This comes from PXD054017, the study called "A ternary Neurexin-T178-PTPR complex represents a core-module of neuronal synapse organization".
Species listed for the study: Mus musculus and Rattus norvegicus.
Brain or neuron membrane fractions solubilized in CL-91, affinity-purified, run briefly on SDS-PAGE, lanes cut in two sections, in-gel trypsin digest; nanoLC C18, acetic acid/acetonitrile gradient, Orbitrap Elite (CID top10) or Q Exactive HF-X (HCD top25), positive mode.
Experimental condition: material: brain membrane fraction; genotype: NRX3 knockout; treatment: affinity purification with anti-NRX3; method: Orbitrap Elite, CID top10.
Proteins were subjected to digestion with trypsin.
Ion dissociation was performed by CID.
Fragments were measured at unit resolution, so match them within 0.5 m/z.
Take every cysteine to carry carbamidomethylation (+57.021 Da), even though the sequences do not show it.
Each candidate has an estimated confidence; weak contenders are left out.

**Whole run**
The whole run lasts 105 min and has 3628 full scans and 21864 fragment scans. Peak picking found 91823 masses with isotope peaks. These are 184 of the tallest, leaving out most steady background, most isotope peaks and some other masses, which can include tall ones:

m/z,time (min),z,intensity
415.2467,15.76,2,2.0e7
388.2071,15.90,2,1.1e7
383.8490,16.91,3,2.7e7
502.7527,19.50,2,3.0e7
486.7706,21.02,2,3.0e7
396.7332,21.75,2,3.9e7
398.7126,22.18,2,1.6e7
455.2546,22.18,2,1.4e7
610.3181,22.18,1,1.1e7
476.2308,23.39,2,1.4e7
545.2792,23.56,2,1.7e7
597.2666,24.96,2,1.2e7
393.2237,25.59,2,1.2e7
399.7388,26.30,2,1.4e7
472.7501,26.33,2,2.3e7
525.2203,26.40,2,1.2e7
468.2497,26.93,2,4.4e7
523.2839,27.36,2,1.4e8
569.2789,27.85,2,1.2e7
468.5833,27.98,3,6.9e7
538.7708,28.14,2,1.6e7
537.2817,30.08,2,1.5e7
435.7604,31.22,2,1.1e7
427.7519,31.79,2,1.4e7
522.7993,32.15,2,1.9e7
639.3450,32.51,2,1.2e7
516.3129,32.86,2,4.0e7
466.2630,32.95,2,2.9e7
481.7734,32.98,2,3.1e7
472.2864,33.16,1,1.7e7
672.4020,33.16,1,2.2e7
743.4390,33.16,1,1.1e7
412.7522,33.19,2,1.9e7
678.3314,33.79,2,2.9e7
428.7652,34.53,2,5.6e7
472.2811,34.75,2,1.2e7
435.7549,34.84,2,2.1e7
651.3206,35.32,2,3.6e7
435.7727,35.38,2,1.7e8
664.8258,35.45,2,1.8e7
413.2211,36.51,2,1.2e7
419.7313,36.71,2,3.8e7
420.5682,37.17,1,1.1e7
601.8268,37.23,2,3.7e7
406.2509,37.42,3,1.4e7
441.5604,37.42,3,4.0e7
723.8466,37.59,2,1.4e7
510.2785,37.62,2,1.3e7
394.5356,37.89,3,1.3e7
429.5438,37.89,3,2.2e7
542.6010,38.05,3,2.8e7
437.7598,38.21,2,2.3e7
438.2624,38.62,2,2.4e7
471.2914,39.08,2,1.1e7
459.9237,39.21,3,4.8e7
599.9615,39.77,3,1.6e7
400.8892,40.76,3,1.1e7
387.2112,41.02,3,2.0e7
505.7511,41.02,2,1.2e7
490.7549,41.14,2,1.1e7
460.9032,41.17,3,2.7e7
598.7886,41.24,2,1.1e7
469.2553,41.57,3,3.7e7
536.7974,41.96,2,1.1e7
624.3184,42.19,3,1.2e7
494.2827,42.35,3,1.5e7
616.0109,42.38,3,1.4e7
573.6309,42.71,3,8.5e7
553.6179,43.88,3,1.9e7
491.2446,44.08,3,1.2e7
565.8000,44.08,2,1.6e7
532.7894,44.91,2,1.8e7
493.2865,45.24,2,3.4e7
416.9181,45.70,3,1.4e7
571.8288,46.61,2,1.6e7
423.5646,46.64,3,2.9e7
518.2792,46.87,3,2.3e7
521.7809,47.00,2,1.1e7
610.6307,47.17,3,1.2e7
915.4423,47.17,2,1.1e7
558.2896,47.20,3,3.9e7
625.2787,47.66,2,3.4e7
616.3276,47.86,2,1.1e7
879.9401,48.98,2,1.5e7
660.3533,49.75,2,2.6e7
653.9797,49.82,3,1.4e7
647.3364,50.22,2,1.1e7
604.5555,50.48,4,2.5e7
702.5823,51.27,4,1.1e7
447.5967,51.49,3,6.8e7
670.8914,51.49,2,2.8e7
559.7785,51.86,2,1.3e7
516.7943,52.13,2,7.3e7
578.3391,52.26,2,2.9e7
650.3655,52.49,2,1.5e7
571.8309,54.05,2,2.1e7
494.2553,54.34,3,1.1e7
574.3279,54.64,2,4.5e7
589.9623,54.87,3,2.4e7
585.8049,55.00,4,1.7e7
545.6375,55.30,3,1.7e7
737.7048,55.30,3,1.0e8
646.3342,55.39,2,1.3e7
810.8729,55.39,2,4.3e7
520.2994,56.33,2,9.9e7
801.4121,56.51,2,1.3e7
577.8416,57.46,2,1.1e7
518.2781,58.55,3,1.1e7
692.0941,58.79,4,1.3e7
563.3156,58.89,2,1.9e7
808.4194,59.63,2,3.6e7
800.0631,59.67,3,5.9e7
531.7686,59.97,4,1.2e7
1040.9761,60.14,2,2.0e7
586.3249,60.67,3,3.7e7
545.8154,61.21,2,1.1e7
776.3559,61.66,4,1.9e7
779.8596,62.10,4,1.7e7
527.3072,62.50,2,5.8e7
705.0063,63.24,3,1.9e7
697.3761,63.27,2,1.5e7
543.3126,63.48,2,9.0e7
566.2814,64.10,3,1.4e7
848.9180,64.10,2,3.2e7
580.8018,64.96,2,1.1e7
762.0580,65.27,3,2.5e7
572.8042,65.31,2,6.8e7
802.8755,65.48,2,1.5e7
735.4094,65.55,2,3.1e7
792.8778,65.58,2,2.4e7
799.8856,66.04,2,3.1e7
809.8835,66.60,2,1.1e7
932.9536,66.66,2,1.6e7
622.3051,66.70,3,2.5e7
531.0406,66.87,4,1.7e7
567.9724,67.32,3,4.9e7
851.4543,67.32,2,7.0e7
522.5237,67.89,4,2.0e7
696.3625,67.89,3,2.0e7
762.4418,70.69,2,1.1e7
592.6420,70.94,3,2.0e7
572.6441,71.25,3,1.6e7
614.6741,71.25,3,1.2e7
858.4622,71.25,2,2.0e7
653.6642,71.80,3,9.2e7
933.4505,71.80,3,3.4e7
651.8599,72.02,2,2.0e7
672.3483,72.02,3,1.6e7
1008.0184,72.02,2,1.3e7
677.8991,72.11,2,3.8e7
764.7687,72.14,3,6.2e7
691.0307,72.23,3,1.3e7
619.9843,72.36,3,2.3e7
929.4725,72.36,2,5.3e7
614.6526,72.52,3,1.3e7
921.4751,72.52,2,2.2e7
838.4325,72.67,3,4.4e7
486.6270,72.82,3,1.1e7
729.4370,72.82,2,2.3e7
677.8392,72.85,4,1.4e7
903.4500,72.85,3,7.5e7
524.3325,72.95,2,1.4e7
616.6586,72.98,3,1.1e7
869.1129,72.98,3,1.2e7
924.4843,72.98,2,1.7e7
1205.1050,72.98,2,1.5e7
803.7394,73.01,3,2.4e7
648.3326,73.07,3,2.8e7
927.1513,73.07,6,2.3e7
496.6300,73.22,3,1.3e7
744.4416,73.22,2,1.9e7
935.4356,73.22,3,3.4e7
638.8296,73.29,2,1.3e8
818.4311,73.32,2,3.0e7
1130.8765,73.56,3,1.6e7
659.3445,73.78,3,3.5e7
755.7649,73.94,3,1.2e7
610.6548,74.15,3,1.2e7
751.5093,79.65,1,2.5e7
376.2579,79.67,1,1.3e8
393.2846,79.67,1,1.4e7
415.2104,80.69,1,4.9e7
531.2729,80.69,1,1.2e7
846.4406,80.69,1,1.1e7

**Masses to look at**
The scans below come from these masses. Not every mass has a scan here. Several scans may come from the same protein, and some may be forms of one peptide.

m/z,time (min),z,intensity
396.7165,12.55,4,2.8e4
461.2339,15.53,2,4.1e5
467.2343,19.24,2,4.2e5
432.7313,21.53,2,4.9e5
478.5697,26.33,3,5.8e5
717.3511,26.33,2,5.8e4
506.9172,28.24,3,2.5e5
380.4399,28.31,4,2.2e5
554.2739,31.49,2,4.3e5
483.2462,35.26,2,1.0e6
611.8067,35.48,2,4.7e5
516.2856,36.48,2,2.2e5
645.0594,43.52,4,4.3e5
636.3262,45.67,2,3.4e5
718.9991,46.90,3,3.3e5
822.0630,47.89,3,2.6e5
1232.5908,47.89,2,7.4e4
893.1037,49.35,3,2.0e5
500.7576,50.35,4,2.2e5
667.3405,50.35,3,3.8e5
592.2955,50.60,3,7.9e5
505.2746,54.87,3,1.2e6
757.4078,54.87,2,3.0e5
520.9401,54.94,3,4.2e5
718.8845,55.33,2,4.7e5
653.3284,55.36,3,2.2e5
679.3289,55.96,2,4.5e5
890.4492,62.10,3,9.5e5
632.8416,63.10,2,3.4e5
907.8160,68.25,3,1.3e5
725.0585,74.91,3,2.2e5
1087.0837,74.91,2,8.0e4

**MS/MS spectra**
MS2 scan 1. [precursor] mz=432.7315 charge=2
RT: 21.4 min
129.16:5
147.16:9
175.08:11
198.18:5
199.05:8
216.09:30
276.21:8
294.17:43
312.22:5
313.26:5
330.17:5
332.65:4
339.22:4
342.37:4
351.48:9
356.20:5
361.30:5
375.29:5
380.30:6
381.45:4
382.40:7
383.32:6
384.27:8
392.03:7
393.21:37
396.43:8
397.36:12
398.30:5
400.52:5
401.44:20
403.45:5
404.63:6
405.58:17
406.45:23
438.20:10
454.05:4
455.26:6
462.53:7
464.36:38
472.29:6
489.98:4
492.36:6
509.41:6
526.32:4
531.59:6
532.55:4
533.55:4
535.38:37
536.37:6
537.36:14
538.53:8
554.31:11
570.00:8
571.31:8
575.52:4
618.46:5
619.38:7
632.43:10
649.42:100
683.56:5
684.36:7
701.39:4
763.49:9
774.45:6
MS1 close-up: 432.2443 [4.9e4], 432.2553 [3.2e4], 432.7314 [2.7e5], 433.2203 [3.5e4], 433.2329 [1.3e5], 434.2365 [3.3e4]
Candidate: TNNAAVFK
Confidence: 99%
Source protein: Bridge-like lipid transfer protein family member 1 (Bltp1, A2AAE1, Mus musculus)
Annotated peaks:
147.16,y1
294.17,y2
393.21,y3
464.36,y4
535.38,y5
649.42,y6
763.49,y7
216.09,b2
330.17,b3
472.29,b5
571.31,b6
129.16,y1-H2O
276.21,y2-H2O
375.29,y3-H2O
632.43,y6-NH3
198.18,b2-H2O
199.05,b2-NH3
312.22,b3-H2O
313.26,b3-NH3
384.27,b4-NH3
455.26,b5-NH3
554.31,b6-NH3
701.39,b7-NH3
536.37,y5 13C

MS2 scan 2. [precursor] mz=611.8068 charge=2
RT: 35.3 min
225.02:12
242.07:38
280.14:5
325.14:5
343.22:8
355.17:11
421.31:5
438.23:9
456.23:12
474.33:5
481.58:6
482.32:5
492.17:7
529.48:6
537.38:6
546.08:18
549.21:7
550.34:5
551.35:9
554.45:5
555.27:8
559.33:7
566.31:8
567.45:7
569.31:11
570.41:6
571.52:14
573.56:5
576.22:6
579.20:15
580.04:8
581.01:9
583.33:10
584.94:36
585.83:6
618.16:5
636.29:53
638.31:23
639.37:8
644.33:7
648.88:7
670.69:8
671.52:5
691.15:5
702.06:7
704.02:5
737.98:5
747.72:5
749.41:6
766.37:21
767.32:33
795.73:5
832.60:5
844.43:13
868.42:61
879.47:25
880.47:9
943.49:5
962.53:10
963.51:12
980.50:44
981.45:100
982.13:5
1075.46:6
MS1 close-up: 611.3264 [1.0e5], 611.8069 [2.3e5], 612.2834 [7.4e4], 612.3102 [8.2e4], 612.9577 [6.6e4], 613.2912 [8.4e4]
Candidate: IQITMGSTESR
Confidence: 99%
Source protein: Bridge-like lipid transfer protein family member 1 (Bltp1, A2AAE1, Mus musculus)
Annotated peaks:
492.17,y4
579.20,y5
636.29,y6
767.32,y7
868.42,y8
981.45,y9
555.27,y10²⁺
242.07,b2
355.17,b3
456.23,b4
644.33,b6
618.16,y6-H2O
963.51,y9-H2O
225.02,b2-NH3
438.23,b4-H2O
569.31,b5-H2O
943.49,b9-H2O
559.33,a5
580.04,y5 13C

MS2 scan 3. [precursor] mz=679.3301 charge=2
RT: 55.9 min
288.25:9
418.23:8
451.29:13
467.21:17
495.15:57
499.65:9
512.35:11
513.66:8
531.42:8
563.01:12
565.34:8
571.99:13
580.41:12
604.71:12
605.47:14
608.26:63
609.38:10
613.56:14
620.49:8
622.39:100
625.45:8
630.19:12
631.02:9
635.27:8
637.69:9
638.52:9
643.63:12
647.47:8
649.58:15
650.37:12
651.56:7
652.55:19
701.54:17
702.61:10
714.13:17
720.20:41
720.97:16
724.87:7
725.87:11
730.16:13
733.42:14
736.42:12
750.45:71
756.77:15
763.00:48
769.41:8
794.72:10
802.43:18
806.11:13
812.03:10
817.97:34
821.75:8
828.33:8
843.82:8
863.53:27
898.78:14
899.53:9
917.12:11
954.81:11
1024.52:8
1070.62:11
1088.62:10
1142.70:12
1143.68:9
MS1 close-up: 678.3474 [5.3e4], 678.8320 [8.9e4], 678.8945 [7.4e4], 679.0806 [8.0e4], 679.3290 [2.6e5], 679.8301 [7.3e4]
Candidate: (-17.03)-QGYYLQGNYLR
Confidence: 99%
Source protein: Bridge-like lipid transfer protein family member 1 (Bltp1, A2AAE1, Mus musculus)
Annotated peaks:
288.25,y2
451.29,y3
565.34,y4
622.39,y5
750.45,y6
863.53,y7
495.15,b4
608.26,b5
736.42,b6
1070.62,b9
733.42,y6-NH3
467.21,a4
609.38,b5 13C

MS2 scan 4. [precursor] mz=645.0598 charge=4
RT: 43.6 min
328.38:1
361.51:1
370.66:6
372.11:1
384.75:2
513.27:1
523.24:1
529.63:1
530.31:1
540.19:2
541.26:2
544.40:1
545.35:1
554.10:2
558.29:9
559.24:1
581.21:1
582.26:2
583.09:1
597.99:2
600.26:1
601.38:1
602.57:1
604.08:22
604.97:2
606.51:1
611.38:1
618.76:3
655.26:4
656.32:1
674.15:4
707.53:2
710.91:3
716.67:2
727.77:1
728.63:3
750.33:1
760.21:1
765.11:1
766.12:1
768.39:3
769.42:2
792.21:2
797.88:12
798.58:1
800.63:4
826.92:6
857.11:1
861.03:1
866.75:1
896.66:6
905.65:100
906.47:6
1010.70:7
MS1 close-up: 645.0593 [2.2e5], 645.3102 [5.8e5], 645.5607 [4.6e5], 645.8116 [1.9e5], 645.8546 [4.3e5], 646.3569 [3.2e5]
Candidate: VSGGEQPIPLWNEHDGTTDGDKPK
Confidence: 99%
Source protein: Bridge-like lipid transfer protein family member 1 (Bltp1, A2AAE1, Mus musculus)
Annotated peaks:
707.53,y13²⁺
800.63,y14²⁺
905.65,y16²⁺
604.08,y16³⁺
1010.70,y18²⁺
674.15,y18³⁺
797.88,y22³⁺
826.92,y23³⁺
558.29,b6
655.26,b7
768.39,b8
540.19,b6-H2O
559.24,b6 13C
656.32,b7 13C
769.42,b8 13C

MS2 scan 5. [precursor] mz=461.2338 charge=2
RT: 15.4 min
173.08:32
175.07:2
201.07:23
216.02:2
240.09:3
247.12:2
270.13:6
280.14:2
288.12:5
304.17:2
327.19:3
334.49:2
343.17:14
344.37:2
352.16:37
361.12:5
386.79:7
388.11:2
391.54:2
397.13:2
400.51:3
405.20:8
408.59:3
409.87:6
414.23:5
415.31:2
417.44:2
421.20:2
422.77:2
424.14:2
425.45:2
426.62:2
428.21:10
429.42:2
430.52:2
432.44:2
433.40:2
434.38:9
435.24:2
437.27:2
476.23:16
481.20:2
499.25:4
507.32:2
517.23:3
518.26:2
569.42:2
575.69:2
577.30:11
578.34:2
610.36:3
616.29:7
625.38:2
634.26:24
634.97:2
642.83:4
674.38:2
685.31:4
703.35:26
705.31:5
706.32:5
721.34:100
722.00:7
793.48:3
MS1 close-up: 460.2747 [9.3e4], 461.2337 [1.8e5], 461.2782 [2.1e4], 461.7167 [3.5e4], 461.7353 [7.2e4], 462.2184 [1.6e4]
Candidate: SLSGTATER
Confidence: 99%
Source protein: Bridge-like lipid transfer protein family member 1 (Bltp1, A2AAE1, Mus musculus)
Annotated peaks:
175.07,y1
304.17,y2
405.20,y3
476.23,y4
577.30,y5
634.26,y6
721.34,y7
361.12,y7²⁺
201.07,b2
288.12,b3
517.23,b6
616.29,y6-H2O
703.35,y7-H2O
352.16,y7-H2O²⁺
270.13,b3-H2O
327.19,b4-H2O
428.21,b5-H2O
499.25,b6-H2O
173.08,a2
578.34,y5 13C

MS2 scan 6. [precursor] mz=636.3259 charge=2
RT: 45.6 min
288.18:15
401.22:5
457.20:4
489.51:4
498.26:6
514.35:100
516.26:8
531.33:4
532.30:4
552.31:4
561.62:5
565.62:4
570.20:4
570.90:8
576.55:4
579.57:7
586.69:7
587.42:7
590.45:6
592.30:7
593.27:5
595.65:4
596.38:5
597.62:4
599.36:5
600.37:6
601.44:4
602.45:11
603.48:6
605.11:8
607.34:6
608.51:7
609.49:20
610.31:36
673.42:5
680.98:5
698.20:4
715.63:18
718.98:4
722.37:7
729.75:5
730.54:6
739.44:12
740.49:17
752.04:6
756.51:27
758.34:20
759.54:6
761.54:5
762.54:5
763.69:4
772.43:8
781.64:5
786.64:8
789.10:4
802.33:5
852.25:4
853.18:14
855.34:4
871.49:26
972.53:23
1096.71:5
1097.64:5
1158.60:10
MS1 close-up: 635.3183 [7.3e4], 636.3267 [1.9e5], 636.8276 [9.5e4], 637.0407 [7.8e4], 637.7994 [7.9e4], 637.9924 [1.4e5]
Candidate: IGETDELPEIR
Confidence: 99%
Source protein: Bridge-like lipid transfer protein family member 1 (Bltp1, A2AAE1, Mus musculus)
Annotated peaks:
288.18,y2
514.35,y4
756.51,y6
871.49,y7
972.53,y8
1158.60,y10
401.22,b4
516.26,b5
758.34,b7
609.49,y5-H2O
610.31,y5-NH3
739.44,y6-NH3
570.90,y10-H2O²⁺
498.26,b5-H2O
740.49,b7-H2O
759.54,b7 13C

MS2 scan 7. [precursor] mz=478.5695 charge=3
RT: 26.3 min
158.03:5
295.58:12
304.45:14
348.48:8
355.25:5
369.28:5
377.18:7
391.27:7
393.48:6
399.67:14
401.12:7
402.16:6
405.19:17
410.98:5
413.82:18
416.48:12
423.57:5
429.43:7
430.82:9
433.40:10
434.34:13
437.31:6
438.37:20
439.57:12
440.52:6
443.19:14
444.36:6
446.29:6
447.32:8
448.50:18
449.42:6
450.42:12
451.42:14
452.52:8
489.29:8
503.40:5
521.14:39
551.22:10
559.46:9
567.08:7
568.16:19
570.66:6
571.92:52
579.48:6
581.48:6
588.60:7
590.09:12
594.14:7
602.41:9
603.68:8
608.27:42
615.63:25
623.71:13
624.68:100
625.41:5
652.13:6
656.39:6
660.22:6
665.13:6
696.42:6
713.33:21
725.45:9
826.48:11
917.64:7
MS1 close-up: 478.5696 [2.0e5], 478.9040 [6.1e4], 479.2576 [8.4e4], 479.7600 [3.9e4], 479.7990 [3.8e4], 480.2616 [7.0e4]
Candidate: NALREEISGSSDR
Confidence: 99%
Source protein: Bridge-like lipid transfer protein family member 1 (Bltp1, A2AAE1, Mus musculus)
Annotated peaks:
377.18,y3
521.14,y5
608.27,y6
304.45,y6²⁺
568.16,y10²⁺
624.68,y11²⁺
660.22,y12²⁺
713.33,b6
826.48,b7
413.82,b7²⁺
295.58,y6-H2O²⁺
559.46,y10-H2O²⁺
437.31,b4-H2O
448.50,b8-H2O²⁺

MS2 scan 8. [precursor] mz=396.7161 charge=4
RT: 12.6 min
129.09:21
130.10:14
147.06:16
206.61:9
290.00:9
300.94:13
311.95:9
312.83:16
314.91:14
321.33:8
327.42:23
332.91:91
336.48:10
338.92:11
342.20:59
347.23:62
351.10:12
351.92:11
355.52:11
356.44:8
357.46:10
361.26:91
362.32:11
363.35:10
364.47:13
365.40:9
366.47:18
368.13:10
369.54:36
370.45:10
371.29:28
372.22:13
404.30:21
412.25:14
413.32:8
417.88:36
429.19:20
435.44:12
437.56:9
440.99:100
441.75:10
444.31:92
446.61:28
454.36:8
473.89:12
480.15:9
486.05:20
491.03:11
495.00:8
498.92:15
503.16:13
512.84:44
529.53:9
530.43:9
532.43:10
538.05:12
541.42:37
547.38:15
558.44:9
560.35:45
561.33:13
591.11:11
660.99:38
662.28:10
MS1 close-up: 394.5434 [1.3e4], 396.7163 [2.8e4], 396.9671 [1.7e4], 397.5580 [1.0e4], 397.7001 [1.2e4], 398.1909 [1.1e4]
Candidate: RRHENPPHGVASVK
Confidence: 99%
Source protein: Bridge-like lipid transfer protein family member 1 (Bltp1, A2AAE1, Mus musculus)
Annotated peaks:
147.06,y1
332.91,y3
404.30,y4
560.35,y6
347.23,b5²⁺
444.31,b7²⁺
512.84,b8²⁺
342.20,b8³⁺
541.42,b9²⁺
361.26,b9³⁺
591.11,b10²⁺
417.88,b11³⁺
660.99,b12-H2O²⁺
129.09,a1 or y1-H2O
503.16,y5 or y10²⁺
561.33,y6 13C

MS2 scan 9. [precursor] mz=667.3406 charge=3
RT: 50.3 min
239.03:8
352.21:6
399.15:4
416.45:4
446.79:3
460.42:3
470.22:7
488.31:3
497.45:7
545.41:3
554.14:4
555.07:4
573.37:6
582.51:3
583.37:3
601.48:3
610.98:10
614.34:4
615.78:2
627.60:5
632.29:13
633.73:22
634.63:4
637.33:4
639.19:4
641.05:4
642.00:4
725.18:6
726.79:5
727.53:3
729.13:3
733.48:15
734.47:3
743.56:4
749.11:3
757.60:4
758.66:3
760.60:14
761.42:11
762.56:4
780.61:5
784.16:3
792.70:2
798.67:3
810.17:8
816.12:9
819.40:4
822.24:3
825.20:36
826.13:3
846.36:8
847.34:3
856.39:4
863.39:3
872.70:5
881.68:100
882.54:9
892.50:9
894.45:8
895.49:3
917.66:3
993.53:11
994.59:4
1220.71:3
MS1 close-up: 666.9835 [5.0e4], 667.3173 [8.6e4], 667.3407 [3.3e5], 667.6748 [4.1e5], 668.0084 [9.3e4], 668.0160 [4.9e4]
Candidate: THLEADIGGLTMESELKR
Confidence: 99%
Source protein: Bridge-like lipid transfer protein family member 1 (Bltp1, A2AAE1, Mus musculus)
Annotated peaks:
416.45,y3
632.29,y5
761.42,y6
892.50,y7
446.79,y7²⁺
993.53,y8
1220.71,y11
610.98,y11²⁺
760.60,y14²⁺
825.20,y15²⁺
881.68,y16²⁺
633.73,y17³⁺
239.03,b2
352.21,b3
894.45,b9
614.34,y5-H2O
816.12,y15-H2O²⁺
819.40,b8-H2O
762.56,y6 13C
895.49,b9 13C
994.59,y8 13C

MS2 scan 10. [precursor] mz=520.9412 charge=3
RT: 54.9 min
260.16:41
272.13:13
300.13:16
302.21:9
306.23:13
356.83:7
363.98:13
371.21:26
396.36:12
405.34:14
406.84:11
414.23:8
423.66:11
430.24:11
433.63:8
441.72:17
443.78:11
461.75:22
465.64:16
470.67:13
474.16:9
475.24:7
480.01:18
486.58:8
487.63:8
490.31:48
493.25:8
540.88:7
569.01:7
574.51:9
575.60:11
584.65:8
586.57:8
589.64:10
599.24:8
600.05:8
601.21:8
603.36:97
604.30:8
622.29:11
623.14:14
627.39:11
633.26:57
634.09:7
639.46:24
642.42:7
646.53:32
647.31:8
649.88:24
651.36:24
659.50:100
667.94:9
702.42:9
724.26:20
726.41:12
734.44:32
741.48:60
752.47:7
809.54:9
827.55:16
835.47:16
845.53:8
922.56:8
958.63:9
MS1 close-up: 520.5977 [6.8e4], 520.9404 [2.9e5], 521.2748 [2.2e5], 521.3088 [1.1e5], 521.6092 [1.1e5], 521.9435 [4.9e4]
Candidate: LIHQFSTMIDDIK
Confidence: 99%
Source protein: Bridge-like lipid transfer protein family member 1 (Bltp1, A2AAE1, Mus musculus)
Annotated peaks:
260.16,y2
490.31,y4
603.36,y5
302.21,y5²⁺
734.44,y6
835.47,y7
922.56,y8
461.75,y8²⁺
667.94,y11²⁺
639.46,b5
726.41,b6
363.98,b6²⁺
827.55,b7
414.23,b7²⁺
958.63,b8
480.01,b8²⁺
651.36,b11²⁺
405.34,b7-H2O²⁺
642.42,b11-H2O²⁺
604.30,y5 13C

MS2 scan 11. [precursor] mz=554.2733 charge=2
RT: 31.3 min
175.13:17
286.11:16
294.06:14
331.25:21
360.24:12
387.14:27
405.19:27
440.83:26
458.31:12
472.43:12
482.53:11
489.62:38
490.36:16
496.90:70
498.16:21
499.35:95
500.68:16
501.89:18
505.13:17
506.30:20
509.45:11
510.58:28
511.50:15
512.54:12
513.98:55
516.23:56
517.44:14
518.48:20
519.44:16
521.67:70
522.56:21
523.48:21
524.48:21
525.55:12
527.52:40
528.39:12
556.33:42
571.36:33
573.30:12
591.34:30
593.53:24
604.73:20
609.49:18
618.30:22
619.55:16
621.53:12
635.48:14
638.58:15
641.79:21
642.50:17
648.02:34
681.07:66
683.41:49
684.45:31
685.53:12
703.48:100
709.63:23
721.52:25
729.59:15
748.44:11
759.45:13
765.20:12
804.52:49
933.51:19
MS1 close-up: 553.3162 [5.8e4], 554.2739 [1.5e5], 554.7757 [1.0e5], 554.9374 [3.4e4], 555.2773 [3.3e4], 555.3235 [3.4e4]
Candidate: SSETFGPAGVR
Confidence: 99%
Source protein: Bridge-like lipid transfer protein family member 1 (Bltp1, A2AAE1, Mus musculus)
Annotated peaks:
331.25,y3
499.35,y5
556.33,y6
703.48,y7
804.52,y8
405.19,b4
286.11,b3-H2O
387.14,b4-H2O
759.45,b8-H2O
175.13,b2 or y1
933.51,y9 or b10

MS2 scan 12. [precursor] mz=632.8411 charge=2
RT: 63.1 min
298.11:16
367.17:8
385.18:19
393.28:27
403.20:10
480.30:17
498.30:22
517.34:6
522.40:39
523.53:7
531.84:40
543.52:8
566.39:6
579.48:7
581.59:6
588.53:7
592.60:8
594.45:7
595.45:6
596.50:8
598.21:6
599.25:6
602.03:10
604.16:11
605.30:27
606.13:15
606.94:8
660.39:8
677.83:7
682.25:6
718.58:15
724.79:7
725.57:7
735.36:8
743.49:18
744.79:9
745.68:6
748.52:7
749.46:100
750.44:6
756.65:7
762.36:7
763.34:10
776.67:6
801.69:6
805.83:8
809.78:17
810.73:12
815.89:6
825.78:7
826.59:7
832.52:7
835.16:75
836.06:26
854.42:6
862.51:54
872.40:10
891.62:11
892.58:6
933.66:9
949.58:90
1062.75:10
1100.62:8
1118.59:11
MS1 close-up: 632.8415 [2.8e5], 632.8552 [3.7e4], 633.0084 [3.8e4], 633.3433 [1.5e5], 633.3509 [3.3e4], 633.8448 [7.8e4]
Candidate: DSLSINLEFVK
Confidence: 99%
Source protein: Bridge-like lipid transfer protein family member 1 (Bltp1, A2AAE1, Mus musculus)
Annotated peaks:
393.28,y3
522.40,y4
749.46,y6
862.51,y7
949.58,y8
1062.75,y9
531.84,y9²⁺
403.20,b4
743.49,b7
872.40,b8
1118.59,b10
298.11,b3-H2O
385.18,b4-H2O
498.30,b5-H2O
854.42,b8-H2O
1100.62,b10-H2O
523.53,y4 13C
750.44,y6 13C

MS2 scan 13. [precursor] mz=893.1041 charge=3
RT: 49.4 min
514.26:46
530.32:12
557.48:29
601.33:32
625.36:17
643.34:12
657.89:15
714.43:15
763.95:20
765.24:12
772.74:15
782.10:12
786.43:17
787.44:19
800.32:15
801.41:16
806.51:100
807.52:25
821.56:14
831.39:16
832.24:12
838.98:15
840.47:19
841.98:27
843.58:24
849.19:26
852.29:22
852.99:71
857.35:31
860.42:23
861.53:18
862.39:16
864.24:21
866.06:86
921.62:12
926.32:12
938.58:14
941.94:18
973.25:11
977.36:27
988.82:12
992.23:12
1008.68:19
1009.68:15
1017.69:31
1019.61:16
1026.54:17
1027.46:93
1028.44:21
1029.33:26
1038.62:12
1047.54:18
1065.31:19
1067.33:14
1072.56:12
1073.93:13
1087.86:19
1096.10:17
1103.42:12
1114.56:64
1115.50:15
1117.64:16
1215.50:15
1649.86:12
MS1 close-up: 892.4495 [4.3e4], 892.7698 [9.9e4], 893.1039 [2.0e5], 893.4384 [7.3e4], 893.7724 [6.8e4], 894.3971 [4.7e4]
Candidate: GELETLGTTYPAETVSPGSNAPQTGAK isolated at M+1
Confidence: 90%
Source protein: Bridge-like lipid transfer protein family member 1 (Bltp1, A2AAE1, Mus musculus)
Annotated peaks:
601.33,y6
786.43,y8
1027.46,y11
514.26,y11²⁺
1114.56,y12
657.89,y14²⁺
806.51,y17²⁺
938.58,y19²⁺
988.82,y20²⁺
1017.69,y21²⁺
1073.93,y22²⁺
530.32,b5
643.34,b6
801.41,b8
782.10,b15²⁺
1649.86,b16
1038.62,b21²⁺
625.36,b6-H2O
1047.54,b10-H2O
1215.50,b12-H2O
1028.44,y11 13C
1115.50,y12 13C

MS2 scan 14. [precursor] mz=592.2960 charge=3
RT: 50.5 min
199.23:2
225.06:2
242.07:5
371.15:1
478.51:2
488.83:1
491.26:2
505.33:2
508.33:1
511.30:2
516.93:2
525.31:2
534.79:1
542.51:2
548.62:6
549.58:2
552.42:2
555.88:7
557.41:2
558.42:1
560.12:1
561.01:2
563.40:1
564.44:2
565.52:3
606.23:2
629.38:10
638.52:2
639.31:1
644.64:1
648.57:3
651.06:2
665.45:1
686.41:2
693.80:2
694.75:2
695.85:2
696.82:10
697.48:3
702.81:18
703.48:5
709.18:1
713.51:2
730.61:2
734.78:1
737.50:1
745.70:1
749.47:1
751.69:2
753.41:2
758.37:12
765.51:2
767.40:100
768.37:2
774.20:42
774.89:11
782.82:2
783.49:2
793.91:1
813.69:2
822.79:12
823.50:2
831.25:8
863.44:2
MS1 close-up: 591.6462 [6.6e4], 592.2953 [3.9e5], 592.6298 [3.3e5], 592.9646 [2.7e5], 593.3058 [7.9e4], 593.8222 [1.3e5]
Candidate: LQEFFTQQFDTSKR
Confidence: 99%
Source protein: Bridge-like lipid transfer protein family member 1 (Bltp1, A2AAE1, Mus musculus)
Annotated peaks:
491.26,y4
753.41,y6
555.88,y9²⁺
629.38,y10²⁺
702.81,y11²⁺
767.40,y12²⁺
831.25,y13²⁺
242.07,b2
758.37,y12-H2O²⁺
225.06,b2-NH3
822.79,y13-H2O²⁺ or y13-NH3²⁺

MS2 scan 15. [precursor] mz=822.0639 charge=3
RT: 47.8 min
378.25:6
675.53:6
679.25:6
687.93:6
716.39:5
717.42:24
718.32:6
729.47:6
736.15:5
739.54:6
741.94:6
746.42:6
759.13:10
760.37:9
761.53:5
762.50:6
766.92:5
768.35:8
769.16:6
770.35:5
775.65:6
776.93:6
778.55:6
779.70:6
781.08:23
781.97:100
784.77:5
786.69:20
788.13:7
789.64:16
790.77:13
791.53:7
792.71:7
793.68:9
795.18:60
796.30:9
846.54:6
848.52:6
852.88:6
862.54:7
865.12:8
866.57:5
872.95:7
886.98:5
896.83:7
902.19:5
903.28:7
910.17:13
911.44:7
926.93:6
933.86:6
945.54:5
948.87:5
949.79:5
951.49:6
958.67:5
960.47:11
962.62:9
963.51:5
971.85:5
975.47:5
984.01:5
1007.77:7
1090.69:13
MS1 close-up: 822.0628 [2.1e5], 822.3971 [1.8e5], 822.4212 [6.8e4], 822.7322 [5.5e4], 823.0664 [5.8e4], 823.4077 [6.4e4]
Candidate: STVSGLTSGSGGLGNVDEEPTSVTGR
Confidence: 90%
Source protein: Bridge-like lipid transfer protein family member 1 (Bltp1, A2AAE1, Mus musculus)
Annotated peaks:
717.42,y7
846.54,y8
975.47,y9
1090.69,y10
910.17,y19²⁺
960.47,y20²⁺
718.32,y7 13C

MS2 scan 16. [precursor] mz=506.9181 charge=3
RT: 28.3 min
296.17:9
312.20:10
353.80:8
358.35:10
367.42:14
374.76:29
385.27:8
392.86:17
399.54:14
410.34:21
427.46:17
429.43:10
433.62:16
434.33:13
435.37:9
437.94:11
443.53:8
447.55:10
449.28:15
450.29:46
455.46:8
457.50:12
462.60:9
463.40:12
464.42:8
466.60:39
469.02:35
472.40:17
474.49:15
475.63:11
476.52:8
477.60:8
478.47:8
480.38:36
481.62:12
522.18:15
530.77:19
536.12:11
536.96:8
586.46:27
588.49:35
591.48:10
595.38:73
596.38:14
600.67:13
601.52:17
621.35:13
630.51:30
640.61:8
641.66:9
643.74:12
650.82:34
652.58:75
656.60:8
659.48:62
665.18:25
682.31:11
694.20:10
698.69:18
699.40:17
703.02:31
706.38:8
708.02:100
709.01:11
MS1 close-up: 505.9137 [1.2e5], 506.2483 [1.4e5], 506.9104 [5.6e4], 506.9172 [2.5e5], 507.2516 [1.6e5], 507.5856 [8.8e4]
Candidate: NSQEQLLDAAHHR
Confidence: 99%
Source protein: Bridge-like lipid transfer protein family member 1 (Bltp1, A2AAE1, Mus musculus)
Annotated peaks:
312.20,y2
449.28,y3
591.48,y5
706.38,y6
353.80,y6²⁺
410.34,y7²⁺
466.60,y8²⁺
530.77,y9²⁺
595.38,y10²⁺
659.48,y11²⁺
703.02,y12²⁺
469.02,y12³⁺

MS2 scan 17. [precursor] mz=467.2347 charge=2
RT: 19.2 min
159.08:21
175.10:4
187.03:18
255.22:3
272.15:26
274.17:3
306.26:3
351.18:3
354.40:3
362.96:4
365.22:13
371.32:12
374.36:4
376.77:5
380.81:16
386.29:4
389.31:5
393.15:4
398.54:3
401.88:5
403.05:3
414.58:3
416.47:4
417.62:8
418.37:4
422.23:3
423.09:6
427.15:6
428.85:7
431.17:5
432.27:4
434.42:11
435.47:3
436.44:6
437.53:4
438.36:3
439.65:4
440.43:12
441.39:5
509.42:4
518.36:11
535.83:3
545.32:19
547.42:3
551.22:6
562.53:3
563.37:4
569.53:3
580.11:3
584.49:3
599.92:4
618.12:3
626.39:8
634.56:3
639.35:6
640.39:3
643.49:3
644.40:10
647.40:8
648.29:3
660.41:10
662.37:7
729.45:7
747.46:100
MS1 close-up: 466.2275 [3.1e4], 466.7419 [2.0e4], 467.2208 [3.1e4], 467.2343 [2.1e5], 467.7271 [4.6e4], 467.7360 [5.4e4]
Candidate: SVSDSSVPR
Confidence: 99%
Source protein: Bridge-like lipid transfer protein family member 1 (Bltp1, A2AAE1, Mus musculus)
Annotated peaks:
175.10,y1
272.15,y2
371.32,y3
545.32,y5
660.41,y6
747.46,y7
187.03,b2
274.17,b3
389.31,b4
563.37,b6
662.37,b7
255.22,y2-NH3
729.45,y7-H2O
365.22,y7-H2O²⁺
644.40,b7-H2O
159.08,a2

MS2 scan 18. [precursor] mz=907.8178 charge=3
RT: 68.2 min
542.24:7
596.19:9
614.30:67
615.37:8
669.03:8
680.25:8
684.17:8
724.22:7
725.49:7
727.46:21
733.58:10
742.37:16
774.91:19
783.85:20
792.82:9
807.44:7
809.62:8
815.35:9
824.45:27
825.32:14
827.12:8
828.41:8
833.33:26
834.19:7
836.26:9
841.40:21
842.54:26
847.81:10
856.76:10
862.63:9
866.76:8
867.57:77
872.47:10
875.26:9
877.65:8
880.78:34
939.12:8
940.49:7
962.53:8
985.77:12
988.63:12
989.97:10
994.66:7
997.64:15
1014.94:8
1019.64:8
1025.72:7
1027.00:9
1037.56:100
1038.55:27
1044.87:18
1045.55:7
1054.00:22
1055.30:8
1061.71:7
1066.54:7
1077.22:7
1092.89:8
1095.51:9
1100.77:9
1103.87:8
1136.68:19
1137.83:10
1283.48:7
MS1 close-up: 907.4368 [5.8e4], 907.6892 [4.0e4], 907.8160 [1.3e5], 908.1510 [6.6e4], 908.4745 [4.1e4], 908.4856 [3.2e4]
Candidate: VPSSLQTKPSDLETTVFYIPGVDVK isolated at M+1
Confidence: 90%
Source protein: Bridge-like lipid transfer protein family member 1 (Bltp1, A2AAE1, Mus musculus)
Annotated peaks:
614.30,y6
727.46,y7
1037.56,y9
1136.68,y10
940.49,y17²⁺
1055.30,y19²⁺
841.40,b8
1025.72,b10
742.37,b14²⁺
792.82,b15²⁺
842.54,b16²⁺
1054.00,b19²⁺
872.47,y8-H2O
1019.64,y9-H2O
725.49,y13-H2O²⁺
824.45,b8-NH3
733.58,b14-H2O²⁺
988.63,b18-H2O²⁺
997.64,b18²⁺ or a10
615.37,y6 13C
825.32,b8-NH3 13C
1038.55,y9 13C
1137.83,y10 13C

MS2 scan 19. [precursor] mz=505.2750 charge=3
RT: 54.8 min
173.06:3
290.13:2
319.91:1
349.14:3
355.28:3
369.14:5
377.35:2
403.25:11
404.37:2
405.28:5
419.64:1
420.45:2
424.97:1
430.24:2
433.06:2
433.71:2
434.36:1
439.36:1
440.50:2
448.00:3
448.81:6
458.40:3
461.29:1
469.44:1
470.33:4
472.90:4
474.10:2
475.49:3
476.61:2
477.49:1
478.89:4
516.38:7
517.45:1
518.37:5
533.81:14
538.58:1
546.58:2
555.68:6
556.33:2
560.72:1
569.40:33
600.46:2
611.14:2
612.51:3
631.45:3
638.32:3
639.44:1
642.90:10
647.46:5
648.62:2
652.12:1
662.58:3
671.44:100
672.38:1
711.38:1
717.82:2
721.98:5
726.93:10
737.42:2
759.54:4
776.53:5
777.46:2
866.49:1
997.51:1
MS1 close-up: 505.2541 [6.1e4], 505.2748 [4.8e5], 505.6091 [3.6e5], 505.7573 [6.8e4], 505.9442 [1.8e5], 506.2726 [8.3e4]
Candidate: ATGFAAVHQLLTER
Confidence: 99%
Source protein: Bridge-like lipid transfer protein family member 1 (Bltp1, A2AAE1, Mus musculus)
Annotated peaks:
405.28,y3
518.37,y4
631.45,y5
759.54,y6
448.81,y7²⁺
533.81,y9²⁺
569.40,y10²⁺
642.90,y11²⁺
671.44,y12²⁺
721.98,y13²⁺
173.06,b2
600.46,b7-H2O
737.42,b8-H2O

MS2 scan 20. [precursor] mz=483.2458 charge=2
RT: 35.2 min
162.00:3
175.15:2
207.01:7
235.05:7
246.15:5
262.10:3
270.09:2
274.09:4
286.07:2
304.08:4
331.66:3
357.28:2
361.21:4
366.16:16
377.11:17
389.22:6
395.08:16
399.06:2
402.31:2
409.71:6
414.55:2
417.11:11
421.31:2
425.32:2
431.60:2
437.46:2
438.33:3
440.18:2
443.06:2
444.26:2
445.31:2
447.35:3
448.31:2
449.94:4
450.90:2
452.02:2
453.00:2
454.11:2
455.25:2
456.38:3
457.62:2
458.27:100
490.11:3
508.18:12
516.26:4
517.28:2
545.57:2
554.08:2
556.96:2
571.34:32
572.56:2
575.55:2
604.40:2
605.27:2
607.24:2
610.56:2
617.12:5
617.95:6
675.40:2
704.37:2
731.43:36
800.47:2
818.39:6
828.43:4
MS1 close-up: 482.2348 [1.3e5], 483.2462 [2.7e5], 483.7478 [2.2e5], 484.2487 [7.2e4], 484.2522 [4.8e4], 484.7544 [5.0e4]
Candidate: FSCLPVSR
Confidence: 99%
Source protein: Bridge-like lipid transfer protein family member 1 (Bltp1, A2AAE1, Mus musculus)
Annotated peaks:
262.10,y2
361.21,y3
458.27,y4
571.34,y5
731.43,y6
366.16,y6²⁺
818.39,y7
409.71,y7²⁺
235.05,b2
395.08,b3
508.18,b4
377.11,b3-H2O
490.11,b4-H2O
207.01,a2

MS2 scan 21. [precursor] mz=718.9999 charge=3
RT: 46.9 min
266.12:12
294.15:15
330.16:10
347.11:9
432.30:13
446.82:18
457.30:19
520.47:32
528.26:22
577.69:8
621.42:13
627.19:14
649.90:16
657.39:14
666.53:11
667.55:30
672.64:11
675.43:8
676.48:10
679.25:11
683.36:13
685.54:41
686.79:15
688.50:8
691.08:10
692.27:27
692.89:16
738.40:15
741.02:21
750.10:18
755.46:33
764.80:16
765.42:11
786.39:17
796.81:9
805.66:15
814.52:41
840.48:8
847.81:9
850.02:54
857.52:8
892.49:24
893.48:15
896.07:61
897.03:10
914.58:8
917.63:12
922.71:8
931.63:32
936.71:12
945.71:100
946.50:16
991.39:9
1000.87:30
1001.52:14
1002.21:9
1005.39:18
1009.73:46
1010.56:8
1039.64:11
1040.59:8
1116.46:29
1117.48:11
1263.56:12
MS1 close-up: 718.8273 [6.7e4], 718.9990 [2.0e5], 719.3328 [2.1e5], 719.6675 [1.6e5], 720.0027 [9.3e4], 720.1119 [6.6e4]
Candidate: HQVYEEAGSDFHQVAYFK
Confidence: 99%
Source protein: Bridge-like lipid transfer protein family member 1 (Bltp1, A2AAE1, Mus musculus)
Annotated peaks:
294.15,y2
457.30,y3
755.46,y6
892.49,y7
446.82,y7²⁺
1039.64,y8
520.47,y8²⁺
577.69,y9²⁺
621.42,y10²⁺
649.90,y11²⁺
685.54,y12²⁺
750.10,y13²⁺
896.07,y15²⁺
945.71,y16²⁺
1009.73,y17²⁺
266.12,b2
657.39,b5
786.39,b6
857.52,b7
914.58,b8
1001.52,b9
1116.46,b10
1263.56,b11
764.80,b13²⁺
850.02,b15²⁺
931.63,b16²⁺
738.40,y6-NH3
676.48,y12-H2O²⁺
741.02,y13-H2O²⁺
840.48,b7-NH3
528.26,y4 or b4
814.52,y14²⁺ or b14²⁺
893.48,y7 13C
1040.59,y8 13C
1117.48,b10 13C

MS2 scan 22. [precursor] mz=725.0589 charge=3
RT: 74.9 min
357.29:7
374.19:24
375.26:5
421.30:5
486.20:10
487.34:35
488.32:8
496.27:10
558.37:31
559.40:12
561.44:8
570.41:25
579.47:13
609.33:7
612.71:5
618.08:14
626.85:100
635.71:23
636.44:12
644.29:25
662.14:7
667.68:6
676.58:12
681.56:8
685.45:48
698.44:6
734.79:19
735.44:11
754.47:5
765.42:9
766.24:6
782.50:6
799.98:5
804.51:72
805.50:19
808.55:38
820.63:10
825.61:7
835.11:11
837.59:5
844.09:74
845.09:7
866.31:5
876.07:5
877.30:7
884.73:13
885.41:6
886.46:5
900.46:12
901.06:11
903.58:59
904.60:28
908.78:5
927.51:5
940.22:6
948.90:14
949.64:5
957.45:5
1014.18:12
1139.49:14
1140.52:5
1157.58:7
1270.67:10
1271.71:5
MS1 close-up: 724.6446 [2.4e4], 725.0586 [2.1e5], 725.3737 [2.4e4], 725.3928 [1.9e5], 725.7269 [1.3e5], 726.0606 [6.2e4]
Candidate: AASQQGTPWETLVVFAINLK
Confidence: 99%
Source protein: Bridge-like lipid transfer protein family member 1 (Bltp1, A2AAE1, Mus musculus)
Annotated peaks:
374.19,y3
487.34,y4
558.37,y5
804.51,y7
903.58,y8
765.42,y13²⁺
908.78,y16²⁺
486.20,b5
644.29,b7
927.51,b9
1157.58,b11
579.47,b11²⁺
1270.67,b12
635.71,b12²⁺
685.45,b13²⁺
734.79,b14²⁺
808.55,b15²⁺
844.09,b16²⁺
900.46,b17²⁺
957.45,b18²⁺
1014.18,b19²⁺
357.29,y3-NH3
1139.49,b11-H2O
570.41,b11-H2O²⁺
626.85,b12-H2O²⁺
676.58,b13-H2O²⁺
835.11,b16-H2O²⁺
375.26,y3 13C
488.32,y4 13C
805.50,y7 13C
904.60,y8 13C
1271.71,b12 13C

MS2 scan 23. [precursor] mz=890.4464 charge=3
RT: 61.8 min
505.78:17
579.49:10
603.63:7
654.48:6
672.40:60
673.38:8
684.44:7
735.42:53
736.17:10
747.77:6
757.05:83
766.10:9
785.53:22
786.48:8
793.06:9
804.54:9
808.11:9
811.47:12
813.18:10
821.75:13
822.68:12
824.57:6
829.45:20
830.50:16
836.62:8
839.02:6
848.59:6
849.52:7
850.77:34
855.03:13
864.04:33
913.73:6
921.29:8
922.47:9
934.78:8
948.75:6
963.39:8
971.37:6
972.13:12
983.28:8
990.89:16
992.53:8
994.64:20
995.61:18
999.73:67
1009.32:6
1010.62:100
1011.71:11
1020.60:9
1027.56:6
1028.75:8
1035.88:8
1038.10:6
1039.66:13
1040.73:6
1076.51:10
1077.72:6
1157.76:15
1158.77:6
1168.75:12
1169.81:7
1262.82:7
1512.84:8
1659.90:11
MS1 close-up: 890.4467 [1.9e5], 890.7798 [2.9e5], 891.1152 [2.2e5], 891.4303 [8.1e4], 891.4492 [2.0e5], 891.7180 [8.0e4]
Candidate: TPTSVNQTPIETNEFPQLPEGLEK
Confidence: 90%
Source protein: Bridge-like lipid transfer protein family member 1 (Bltp1, A2AAE1, Mus musculus)
Annotated peaks:
672.40,y6
785.53,y7
913.73,y8
1010.62,y9
505.78,y9²⁺
1157.76,y10
579.49,y10²⁺
921.29,y16²⁺
1035.88,y18²⁺
829.45,b8
1039.66,b10
1168.75,b11
1512.84,b14
757.05,b14²⁺
1659.90,b15
999.73,b18²⁺
654.48,y6-H2O
811.47,b8-H2O
821.75,b15-H2O²⁺
673.38,y6 13C
786.48,y7 13C
1011.71,y9 13C
1040.73,b10 13C
1158.77,y10 13C
1169.81,b11 13C

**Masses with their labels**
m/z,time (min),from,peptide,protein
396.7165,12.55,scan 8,RRHENPPHGVASVK,Bltp1
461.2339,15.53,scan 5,SLSGTATER,Bltp1
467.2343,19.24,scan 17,SVSDSSVPR,Bltp1
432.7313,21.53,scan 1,TNNAAVFK,Bltp1
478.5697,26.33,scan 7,NALREEISGSSDR,Bltp1
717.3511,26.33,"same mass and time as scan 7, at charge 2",NALREEISGSSDR,Bltp1
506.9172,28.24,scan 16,NSQEQLLDAAHHR,Bltp1
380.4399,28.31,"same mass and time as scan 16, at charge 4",NSQEQLLDAAHHR,Bltp1
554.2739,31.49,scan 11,SSETFGPAGVR,Bltp1
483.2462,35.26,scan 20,FSCLPVSR,Bltp1
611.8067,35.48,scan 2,IQITMGSTESR,Bltp1
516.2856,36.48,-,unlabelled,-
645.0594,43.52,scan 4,VSGGEQPIPLWNEHDGTTDGDKPK,Bltp1
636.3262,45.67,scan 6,IGETDELPEIR,Bltp1
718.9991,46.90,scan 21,HQVYEEAGSDFHQVAYFK,Bltp1
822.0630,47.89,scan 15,STVSGLTSGSGGLGNVDEEPTSVTGR,Bltp1
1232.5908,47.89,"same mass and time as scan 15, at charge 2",STVSGLTSGSGGLGNVDEEPTSVTGR,Bltp1
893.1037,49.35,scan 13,GELETLGTTYPAETVSPGSNAPQTGAK isolated at M+1,Bltp1
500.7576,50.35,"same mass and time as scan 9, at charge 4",THLEADIGGLTMESELKR,Bltp1
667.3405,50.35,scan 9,THLEADIGGLTMESELKR,Bltp1
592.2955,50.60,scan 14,LQEFFTQQFDTSKR,Bltp1
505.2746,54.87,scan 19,ATGFAAVHQLLTER,Bltp1
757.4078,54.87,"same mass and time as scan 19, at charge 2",ATGFAAVHQLLTER,Bltp1
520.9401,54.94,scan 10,LIHQFSTMIDDIK,Bltp1
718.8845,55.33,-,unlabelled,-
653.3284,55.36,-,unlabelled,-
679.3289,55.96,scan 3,(-17.03)-QGYYLQGNYLR,Bltp1
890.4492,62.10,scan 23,TPTSVNQTPIETNEFPQLPEGLEK,Bltp1
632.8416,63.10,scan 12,DSLSINLEFVK,Bltp1
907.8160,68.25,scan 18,VPSSLQTKPSDLETTVFYIPGVDVK isolated at M+1,Bltp1
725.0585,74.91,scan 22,AASQQGTPWETLVVFAINLK,Bltp1
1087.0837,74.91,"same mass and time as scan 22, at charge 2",AASQQGTPWETLVVFAINLK,Bltp1

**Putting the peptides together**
- Scans 1, 2, 3, 4, 5, 6, 7, 8, 9, 10, 11, 12, 13, 14, 15, 16, 17, 18, 19, 20, 21, 22 and 23: 23 peptides of Bridge-like lipid transfer protein family member 1 (Bltp1, A2AAE1, Mus musculus). These scans cover residues 2574-2586, 2726-2736, 2786-2803, 2886-2893, 2950-2973, 3080-3090, 3128-3151, 3223-3240, 3247-3259, 3638-3648, 3757-3770, 3779-3787, 3858-3882, 4056-4063, 4082-4108, 4172-4197, 4199-4209, 4367-4375, 4392-4411, 4494-4504, 4576-4589, 4612-4624 and 4743-4756 of its 5005 residues.